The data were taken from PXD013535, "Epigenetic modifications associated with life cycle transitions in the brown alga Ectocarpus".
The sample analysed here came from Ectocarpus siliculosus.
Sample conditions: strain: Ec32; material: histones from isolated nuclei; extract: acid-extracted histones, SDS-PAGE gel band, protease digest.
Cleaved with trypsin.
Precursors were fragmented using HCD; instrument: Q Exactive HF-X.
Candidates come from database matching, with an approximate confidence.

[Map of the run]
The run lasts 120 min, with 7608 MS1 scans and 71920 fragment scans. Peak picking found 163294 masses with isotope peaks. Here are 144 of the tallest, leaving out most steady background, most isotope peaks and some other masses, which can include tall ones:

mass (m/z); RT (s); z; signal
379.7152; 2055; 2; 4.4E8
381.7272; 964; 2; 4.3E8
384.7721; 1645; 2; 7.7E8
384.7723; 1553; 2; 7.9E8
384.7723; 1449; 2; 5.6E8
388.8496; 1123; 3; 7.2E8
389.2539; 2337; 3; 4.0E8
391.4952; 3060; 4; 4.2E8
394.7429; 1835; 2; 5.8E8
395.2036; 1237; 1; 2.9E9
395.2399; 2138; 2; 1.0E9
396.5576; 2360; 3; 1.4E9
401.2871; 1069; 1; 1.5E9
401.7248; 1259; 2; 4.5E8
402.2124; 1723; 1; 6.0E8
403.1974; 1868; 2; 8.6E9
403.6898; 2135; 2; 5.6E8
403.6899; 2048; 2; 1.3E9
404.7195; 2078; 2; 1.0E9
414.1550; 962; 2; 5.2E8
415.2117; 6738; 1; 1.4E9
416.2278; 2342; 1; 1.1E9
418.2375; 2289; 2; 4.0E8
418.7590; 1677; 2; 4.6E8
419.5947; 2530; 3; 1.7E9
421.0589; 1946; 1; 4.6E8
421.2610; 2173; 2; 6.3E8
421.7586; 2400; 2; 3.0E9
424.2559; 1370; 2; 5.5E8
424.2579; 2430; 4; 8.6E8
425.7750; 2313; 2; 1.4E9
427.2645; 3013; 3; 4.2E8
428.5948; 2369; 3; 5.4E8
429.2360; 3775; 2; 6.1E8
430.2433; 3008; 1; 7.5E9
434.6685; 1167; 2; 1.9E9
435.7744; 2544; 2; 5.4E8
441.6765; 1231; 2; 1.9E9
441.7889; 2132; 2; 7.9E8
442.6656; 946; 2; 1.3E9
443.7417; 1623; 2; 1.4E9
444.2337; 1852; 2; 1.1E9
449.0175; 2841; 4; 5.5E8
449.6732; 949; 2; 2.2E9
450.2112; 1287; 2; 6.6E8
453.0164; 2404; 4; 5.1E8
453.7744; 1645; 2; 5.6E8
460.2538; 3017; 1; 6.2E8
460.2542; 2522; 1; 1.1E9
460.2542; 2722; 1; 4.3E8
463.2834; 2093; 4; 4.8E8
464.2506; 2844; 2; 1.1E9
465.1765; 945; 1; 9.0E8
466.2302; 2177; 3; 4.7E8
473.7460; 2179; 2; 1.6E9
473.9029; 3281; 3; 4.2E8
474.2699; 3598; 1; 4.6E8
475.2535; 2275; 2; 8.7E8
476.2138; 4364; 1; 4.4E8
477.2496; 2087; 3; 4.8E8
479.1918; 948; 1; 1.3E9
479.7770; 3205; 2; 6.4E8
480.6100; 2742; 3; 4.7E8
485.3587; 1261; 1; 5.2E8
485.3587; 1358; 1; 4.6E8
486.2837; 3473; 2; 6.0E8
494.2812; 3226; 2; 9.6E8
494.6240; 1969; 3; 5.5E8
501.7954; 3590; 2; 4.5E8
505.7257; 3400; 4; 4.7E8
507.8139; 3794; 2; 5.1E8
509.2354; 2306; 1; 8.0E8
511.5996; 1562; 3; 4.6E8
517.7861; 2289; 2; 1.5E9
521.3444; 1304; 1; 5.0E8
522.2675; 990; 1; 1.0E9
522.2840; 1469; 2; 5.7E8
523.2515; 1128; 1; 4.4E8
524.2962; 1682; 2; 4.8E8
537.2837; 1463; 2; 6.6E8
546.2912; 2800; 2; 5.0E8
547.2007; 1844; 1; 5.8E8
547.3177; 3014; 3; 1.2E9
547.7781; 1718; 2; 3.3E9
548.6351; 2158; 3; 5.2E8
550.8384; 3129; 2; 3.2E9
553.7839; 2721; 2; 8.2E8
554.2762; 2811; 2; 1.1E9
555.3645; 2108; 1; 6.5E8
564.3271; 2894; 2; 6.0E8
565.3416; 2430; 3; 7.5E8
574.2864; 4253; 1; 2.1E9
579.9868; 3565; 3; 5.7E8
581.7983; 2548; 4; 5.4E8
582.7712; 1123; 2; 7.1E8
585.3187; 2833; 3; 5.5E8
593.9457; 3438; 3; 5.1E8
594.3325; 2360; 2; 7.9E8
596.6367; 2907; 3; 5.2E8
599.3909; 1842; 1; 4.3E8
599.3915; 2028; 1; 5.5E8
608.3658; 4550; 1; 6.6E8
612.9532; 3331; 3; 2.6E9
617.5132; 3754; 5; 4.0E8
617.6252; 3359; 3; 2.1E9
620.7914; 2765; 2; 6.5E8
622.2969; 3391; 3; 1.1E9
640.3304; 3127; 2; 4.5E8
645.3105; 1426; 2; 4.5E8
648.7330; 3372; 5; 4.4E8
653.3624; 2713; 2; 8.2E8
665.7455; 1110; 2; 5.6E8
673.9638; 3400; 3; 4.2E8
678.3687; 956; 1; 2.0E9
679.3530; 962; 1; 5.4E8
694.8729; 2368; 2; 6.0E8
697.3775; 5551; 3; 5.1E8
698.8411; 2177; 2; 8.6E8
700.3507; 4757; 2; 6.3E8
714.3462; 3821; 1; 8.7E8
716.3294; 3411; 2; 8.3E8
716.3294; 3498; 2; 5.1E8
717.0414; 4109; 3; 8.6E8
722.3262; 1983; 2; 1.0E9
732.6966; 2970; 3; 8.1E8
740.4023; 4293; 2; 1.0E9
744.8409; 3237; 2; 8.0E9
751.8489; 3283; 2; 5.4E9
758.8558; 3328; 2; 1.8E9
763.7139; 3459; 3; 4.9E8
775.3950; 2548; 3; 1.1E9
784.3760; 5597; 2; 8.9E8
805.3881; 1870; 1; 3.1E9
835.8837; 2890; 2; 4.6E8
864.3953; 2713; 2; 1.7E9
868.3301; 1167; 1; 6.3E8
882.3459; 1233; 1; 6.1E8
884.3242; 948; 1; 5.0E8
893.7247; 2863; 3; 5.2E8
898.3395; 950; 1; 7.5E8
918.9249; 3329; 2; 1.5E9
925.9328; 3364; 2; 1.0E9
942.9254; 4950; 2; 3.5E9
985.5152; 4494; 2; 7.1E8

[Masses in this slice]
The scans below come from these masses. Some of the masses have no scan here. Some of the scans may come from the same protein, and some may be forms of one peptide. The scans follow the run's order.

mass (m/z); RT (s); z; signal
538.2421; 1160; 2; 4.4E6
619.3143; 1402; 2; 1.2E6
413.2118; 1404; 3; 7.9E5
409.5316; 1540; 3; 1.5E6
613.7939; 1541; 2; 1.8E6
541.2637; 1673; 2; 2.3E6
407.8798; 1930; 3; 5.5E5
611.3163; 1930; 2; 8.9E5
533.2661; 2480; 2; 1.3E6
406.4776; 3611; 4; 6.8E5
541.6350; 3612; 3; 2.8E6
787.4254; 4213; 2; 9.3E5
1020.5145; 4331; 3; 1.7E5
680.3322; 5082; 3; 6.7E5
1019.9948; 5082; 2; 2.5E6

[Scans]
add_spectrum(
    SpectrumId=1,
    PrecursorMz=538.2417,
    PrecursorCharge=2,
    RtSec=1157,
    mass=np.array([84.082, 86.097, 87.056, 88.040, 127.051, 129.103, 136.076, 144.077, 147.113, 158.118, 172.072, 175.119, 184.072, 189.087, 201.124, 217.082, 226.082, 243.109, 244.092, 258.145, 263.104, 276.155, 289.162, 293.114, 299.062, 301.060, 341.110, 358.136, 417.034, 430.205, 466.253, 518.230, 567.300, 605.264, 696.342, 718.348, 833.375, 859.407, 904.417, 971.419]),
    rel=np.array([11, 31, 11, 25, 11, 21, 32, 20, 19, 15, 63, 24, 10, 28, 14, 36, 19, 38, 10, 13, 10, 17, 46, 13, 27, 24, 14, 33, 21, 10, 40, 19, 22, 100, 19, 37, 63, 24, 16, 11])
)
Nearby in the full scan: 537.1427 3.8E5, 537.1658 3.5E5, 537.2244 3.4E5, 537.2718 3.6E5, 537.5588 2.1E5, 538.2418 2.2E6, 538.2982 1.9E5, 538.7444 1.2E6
Best hit: NGADISNDNR, 99%
Interpreted peaks:
86.097,L/I immonium
87.056,a_1
88.040,D immonium
144.077,a_2
172.072,b_2
175.119,y_1
201.124,IS internal
226.082,b_3-NH3
243.109,b_3
244.092,GAD internal
289.162,y_2
341.110,b_4-NH3
358.136,b_4
518.230,y_4
605.264,y_5
718.348,y_6
833.375,y_7
904.417,y_8

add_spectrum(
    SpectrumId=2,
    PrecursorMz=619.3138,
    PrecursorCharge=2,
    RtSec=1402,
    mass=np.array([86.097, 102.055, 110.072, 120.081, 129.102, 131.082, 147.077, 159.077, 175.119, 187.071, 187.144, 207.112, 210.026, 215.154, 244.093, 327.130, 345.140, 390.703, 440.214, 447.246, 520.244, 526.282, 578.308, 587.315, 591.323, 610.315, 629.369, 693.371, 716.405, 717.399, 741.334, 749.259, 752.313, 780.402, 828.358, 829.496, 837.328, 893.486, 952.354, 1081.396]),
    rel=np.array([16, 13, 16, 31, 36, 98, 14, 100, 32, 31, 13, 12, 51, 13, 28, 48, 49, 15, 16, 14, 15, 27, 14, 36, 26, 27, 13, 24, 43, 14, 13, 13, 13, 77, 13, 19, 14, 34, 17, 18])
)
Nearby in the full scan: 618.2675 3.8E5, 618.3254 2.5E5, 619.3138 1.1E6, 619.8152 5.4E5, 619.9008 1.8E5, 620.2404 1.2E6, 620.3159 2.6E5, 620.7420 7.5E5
Best hit: DAGTISGM[Oxidation]SVKR, 99%
Interpreted peaks:
86.097,L/I immonium
159.077,a_2
175.119,y_1
187.071,b_2
244.093,b_3
327.130,b_4-H2O
345.140,b_4
390.703,y_7++
440.214,b_5-H2O
447.246,y_8++
526.282,y_10++
587.315,prec-CH4SO++
629.369,y_6-CH4SO
693.371,y_6
716.405,y_7-CH4SO
780.402,y_7
893.486,y_8

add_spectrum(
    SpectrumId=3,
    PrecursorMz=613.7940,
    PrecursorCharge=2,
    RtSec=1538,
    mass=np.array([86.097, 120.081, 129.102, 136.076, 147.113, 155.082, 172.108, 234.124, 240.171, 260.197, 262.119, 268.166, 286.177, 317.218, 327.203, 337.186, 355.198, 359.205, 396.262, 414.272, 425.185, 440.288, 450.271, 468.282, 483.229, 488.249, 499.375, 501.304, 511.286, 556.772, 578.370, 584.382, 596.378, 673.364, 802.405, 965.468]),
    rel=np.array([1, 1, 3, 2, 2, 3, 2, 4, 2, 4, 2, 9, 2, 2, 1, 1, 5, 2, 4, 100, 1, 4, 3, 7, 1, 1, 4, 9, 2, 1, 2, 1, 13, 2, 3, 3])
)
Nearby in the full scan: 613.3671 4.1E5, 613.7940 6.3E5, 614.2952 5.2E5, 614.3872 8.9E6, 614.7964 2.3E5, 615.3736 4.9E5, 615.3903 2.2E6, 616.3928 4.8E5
Best hit: NFYEGKEPSR, 90%
Interpreted peaks:
120.081,F immonium
136.076,Y immonium
234.124,a_2
262.119,b_2
337.186,y_6++
359.205,y_3
425.185,b_3
483.229,b_8++
488.249,y_4
556.772,y_9++
673.364,y_6
802.405,y_7
965.468,y_8

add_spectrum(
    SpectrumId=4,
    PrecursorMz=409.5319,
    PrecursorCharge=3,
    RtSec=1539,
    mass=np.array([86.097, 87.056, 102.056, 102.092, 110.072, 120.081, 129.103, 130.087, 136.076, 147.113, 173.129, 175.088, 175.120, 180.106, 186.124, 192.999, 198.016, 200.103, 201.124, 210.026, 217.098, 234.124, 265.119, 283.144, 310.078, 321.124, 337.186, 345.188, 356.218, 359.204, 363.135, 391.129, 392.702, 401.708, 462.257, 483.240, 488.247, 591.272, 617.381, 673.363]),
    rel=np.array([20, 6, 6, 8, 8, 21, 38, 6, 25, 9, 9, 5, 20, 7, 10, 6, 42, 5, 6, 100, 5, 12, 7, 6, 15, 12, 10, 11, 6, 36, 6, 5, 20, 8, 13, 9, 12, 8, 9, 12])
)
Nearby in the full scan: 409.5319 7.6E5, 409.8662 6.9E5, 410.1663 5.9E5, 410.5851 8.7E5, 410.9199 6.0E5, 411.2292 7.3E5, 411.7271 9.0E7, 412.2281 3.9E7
The same neutral mass as scan 3, at another charge and at about the same time. Shared peaks include that scan's y_3, y_4, y_6 and y_6++.
Best hit: NFYEGKEPSR, 99%
Interpreted peaks:
87.056,a_1
102.056,E immonium
120.081,F immonium
136.076,Y immonium
175.120,y_1
180.106,y_3++
234.124,a_2
337.186,y_6++
359.204,y_3
392.702,y_7-H2O++
401.708,y_7++
483.240,y_8++
488.247,y_4
673.363,y_6

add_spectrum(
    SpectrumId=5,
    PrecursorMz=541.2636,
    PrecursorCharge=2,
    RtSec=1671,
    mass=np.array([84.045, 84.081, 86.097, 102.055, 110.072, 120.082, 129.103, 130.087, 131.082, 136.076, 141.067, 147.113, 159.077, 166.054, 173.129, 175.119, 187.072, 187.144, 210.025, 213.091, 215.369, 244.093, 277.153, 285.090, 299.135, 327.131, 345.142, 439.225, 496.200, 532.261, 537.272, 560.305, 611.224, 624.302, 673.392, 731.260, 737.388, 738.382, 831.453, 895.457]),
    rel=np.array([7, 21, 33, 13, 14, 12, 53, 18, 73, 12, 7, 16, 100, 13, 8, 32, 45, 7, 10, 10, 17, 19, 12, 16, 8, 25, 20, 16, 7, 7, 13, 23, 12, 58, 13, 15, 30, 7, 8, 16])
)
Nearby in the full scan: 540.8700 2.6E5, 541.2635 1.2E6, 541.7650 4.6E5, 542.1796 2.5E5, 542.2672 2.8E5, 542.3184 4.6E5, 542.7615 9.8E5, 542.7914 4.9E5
Relative to scan 2, this peptide measures about 156.10 Da lighter. The peaks in common include scan 2's b_2, b_3 and b_4. Moved by the same mass: scan 2's y_6 to 537.272 (y_5 here), y_7 to 624.302 (y_6 here), y_8 to 737.388 (y_7 here).
Best hit: DAGTISGM[Oxidation]SVK, 99%
Interpreted peaks:
84.081,K-NH3 immonium
86.097,L/I immonium
129.103,y_1-H2O
130.087,y_1-NH3
147.113,y_1
159.077,a_2
187.072,b_2
244.093,b_3
327.131,b_4-H2O
345.142,b_4
439.225,y_9-H2O++
532.261,prec-H2O++
537.272,y_5
560.305,y_6-CH4SO
624.302,y_6
673.392,y_7-CH4SO
737.388,y_7
831.453,y_9-CH4SO
895.457,y_9

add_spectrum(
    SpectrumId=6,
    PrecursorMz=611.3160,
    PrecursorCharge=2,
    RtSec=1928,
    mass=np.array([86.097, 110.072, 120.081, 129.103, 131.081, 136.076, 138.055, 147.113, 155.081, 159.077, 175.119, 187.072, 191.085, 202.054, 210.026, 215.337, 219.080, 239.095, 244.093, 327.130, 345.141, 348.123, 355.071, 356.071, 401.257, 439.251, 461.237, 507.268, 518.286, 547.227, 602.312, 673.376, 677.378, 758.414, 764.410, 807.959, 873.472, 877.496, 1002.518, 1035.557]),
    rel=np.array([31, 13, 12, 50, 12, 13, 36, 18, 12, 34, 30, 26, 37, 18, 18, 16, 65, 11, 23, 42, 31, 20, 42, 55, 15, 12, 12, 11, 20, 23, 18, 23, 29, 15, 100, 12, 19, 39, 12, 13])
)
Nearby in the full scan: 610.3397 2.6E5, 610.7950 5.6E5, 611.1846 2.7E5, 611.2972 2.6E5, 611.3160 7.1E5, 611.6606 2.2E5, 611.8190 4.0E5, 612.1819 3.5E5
Against scan 2, this peptide measures about 16.00 Da lighter. Shared peaks include scan 2's b_2, b_3, b_4 and y_1. Moved by the same mass, divided by the ion's charge: that scan's y_6 to 677.378, y_7 to 764.410, y_8 to 877.496, y_8++ to 439.251, y_10++ to 518.286.
Best hit: DAGTISGMSVKR, 99%
Interpreted peaks:
86.097,L/I immonium
159.077,a_2
175.119,y_1
187.072,b_2
191.085,MS-CO internal
219.080,MS internal
244.093,b_3
327.130,b_4-H2O
345.141,b_4
439.251,y_8++
518.286,y_10++
602.312,prec-H2O++
677.378,y_6
764.410,y_7
877.496,y_8
1035.557,y_10

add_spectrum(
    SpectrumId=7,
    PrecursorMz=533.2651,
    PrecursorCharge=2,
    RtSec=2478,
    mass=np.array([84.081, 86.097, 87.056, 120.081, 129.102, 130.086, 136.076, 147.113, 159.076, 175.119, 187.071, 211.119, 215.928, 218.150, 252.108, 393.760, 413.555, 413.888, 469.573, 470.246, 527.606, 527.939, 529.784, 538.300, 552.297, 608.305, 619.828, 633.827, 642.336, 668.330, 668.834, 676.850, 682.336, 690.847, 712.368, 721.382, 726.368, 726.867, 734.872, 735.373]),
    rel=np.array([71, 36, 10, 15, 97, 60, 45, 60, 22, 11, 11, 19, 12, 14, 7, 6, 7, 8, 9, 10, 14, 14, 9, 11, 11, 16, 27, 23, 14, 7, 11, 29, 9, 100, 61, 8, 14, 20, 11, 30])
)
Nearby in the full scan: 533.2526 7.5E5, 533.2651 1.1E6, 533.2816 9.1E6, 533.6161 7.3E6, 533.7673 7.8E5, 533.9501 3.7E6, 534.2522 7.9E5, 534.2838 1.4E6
Against scan 5, this peptide measures about 16.00 Da lighter. Recurring here: that scan's b_2 and y_1. Moved by the same mass: that scan's y_6 to 608.305, y_7 to 721.382.
Best hit: DAGTISGMSVK, 90%
Interpreted peaks:
84.081,K-NH3 immonium
86.097,L/I immonium
129.102,y_1-H2O
130.086,y_1-NH3
147.113,y_1
159.076,a_2
187.071,b_2
608.305,y_6
721.382,y_7

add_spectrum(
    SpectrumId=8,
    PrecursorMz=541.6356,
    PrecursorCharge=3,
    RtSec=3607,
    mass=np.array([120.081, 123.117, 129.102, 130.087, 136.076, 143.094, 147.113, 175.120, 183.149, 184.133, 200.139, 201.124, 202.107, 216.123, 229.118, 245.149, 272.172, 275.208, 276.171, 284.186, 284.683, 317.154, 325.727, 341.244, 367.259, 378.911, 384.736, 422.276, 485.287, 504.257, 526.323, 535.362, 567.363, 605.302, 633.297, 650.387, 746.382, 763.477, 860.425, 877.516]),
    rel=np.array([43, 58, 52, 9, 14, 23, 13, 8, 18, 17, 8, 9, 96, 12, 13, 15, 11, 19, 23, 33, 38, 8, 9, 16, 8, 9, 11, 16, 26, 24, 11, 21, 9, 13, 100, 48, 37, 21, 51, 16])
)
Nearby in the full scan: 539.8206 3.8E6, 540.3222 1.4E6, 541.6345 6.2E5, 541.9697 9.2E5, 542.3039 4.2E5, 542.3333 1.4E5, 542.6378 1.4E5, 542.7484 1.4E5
Best hit: ARFEELNIDLFKK, 99%
Interpreted peaks:
120.081,F immonium
129.102,y_1-H2O
130.087,y_1-NH3
147.113,y_1
201.124,ID-CO internal
229.118,ID internal
275.208,y_2
276.171,FK internal
317.154,b_5++
422.276,y_3
504.257,b_4
535.362,y_4
605.302,a_5
633.297,b_5
650.387,y_5
746.382,b_6
763.477,y_6
860.425,b_7
877.516,y_7

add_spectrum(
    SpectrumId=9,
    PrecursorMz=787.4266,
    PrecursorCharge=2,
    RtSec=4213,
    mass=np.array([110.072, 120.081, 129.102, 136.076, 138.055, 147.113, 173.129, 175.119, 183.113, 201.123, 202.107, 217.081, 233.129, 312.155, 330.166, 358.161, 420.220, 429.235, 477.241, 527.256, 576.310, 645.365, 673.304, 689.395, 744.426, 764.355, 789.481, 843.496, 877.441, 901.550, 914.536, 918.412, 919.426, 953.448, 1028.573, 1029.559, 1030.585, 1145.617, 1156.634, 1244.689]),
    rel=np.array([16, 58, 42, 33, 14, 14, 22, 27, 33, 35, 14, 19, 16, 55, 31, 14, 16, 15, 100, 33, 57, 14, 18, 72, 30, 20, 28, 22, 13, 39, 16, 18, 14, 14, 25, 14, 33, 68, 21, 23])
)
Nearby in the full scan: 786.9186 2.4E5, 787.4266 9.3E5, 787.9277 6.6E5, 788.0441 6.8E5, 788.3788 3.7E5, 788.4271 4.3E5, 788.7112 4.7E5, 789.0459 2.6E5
Best hit: LSEVDEIVLVGGSTR, 99%
Interpreted peaks:
173.129,a_2
175.119,y_1
183.113,b_2-H2O
201.123,b_2
217.081,SE internal
312.155,b_3-H2O
330.166,b_3
358.161,DEI internal
420.220,y_4
429.235,b_4
477.241,y_5
576.310,y_6
673.304,b_6
689.395,y_7
901.550,y_9
1030.585,y_10
1145.617,y_11
1244.689,y_12
Another precursor seems to contribute: RPGTDPPMTFQQELGEWASSK, charge 3, m/z 788.04; its peaks: y_1 147.113, b_5 527.256, y_7 764.355, y_8 877.441, b_9 953.448

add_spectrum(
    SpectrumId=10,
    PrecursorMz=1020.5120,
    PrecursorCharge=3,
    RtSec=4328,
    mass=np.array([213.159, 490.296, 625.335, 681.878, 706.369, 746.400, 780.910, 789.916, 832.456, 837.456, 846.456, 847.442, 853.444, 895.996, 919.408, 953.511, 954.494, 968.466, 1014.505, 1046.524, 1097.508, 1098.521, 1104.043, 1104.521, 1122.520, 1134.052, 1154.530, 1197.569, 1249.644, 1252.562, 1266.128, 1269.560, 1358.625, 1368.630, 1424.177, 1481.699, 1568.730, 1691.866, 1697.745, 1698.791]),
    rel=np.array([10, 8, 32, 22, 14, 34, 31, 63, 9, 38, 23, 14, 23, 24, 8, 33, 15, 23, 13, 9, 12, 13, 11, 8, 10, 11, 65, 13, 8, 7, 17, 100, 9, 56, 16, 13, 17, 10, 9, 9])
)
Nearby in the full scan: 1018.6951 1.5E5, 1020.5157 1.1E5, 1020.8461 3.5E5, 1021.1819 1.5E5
Best hit: VLSTQHQARVEIESLVDGEDFSETLTR, 99%
Interpreted peaks:
213.159,b_2
490.296,y_4
625.335,b_11++
681.878,b_12++
706.369,y_6
746.400,b_13++
780.910,b_14-H2O++
789.916,b_14++
837.456,b_15-H2O++
846.456,b_15++
847.442,b_8-H2O
853.444,y_7
895.996,b_16++
953.511,b_17++
968.466,y_8
1014.505,prec-H2O+++
1046.524,b_19++
1097.508,y_9
1098.521,y_9 isotope
1104.043,b_20++
1154.530,y_10
1197.569,y_21++
1249.644,b_11
1266.128,y_22++
1269.560,y_11
1368.630,y_12
1424.177,y_25++
1481.699,y_13
1568.730,y_14

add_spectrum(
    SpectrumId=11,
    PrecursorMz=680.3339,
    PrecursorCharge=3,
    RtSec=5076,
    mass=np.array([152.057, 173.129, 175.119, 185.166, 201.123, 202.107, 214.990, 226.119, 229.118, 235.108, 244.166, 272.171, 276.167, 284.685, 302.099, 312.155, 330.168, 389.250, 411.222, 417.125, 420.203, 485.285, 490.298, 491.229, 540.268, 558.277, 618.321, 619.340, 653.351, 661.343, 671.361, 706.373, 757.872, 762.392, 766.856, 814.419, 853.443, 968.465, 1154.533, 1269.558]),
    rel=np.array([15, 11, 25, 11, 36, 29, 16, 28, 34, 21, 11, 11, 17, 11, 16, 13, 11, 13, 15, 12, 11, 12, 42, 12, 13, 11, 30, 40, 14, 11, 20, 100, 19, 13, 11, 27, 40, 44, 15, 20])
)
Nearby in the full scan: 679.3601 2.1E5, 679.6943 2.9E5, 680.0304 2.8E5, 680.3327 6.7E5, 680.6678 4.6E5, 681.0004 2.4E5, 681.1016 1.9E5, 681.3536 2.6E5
Relative to scan 10, the neutral mass is about 1020.53 Da lighter. The peaks in common include scan 10's y_4, y_6, y_7, y_8, y_10 and y_11.
Best hit: VEIESLVDGEDFSETLTR, 99%
Interpreted peaks:
175.119,y_1
201.123,a_2
229.118,b_2
235.108,FS internal
276.167,y_2
302.099,DGE internal
312.155,IES-H2O internal
330.168,IES internal
389.250,y_3
417.125,DGED internal
490.298,y_4
540.268,b_5-H2O
558.277,b_5
619.340,y_5
653.351,b_6-H2O
671.361,b_6
706.373,y_6
853.443,y_7
968.465,y_8
1154.533,y_10
1269.558,y_11

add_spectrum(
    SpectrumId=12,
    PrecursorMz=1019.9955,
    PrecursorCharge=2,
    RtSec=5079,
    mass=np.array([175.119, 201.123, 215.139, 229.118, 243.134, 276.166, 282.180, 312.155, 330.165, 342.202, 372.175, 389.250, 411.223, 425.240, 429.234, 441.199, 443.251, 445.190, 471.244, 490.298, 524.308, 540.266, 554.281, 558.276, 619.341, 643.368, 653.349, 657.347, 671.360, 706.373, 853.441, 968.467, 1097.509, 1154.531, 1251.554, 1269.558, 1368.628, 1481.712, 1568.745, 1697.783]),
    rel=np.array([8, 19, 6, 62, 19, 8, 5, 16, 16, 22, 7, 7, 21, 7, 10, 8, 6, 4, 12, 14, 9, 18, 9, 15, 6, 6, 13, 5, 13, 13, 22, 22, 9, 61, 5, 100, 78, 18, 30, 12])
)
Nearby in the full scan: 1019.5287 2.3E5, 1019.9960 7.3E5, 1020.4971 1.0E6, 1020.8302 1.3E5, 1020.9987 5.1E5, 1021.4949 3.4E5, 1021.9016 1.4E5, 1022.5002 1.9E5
The same neutral mass as scan 11, at another charge and at about the same time. Recurring here: that scan's y_3, y_4, y_5, y_6, y_7, y_8, y_10 and y_11.
Best hit: VEIESLVDGEDFSETLTR, 99%
Interpreted peaks:
175.119,y_1
201.123,a_2
215.139,TL internal
229.118,b_2
243.134,EI internal
276.166,y_2
312.155,IES-H2O internal
330.165,IES internal
342.202,b_3
372.175,EIE internal
389.250,y_3
429.234,ESLV internal
443.251,a_4
471.244,b_4
490.298,y_4
540.266,b_5-H2O
558.276,b_5
619.341,y_5
643.368,a_6
653.349,b_6-H2O
671.360,b_6
706.373,y_6
853.441,y_7
968.467,y_8
1097.509,y_9
1154.531,y_10
1251.554,y_11-H2O
1269.558,y_11
1368.628,y_12
1481.712,y_13
1568.745,y_14
1697.783,y_15

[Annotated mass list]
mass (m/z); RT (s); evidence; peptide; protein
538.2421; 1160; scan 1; NGADISNDNR; HSP
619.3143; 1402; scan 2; DAGTISGM[Oxidation]SVKR; HSP
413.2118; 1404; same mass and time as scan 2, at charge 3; DAGTISGM[Oxidation]SVKR; HSP
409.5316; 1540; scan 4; NFYEGKEPSR; HSP
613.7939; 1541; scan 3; NFYEGKEPSR; HSP
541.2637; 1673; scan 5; DAGTISGM[Oxidation]SVK; HSP
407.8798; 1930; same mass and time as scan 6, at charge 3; DAGTISGMSVKR; HSP
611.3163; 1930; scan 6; DAGTISGMSVKR; HSP
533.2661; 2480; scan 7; DAGTISGMSVK; HSP
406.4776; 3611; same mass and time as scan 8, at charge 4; ARFEELNIDLFKK; HSP
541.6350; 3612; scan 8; ARFEELNIDLFKK; HSP
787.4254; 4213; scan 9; LSEVDEIVLVGGSTR; HSP
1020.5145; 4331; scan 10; VLSTQHQARVEIESLVDGEDFSETLTR; HSP
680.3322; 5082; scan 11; VEIESLVDGEDFSETLTR; HSP
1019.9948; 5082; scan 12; VEIESLVDGEDFSETLTR; HSP

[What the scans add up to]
- Scans 1, 2, 3, 4, 5, 6, 7, 8, 9, 10, 11 and 12: 8 peptides of Molecular chaperones GRP78/BiP/KAR2, HSP70 superfamily (HSP, D7FQC8). These scans cover residues 187-198, 274-283, 298-337, 353-367 and 377-386 of its 657 residues.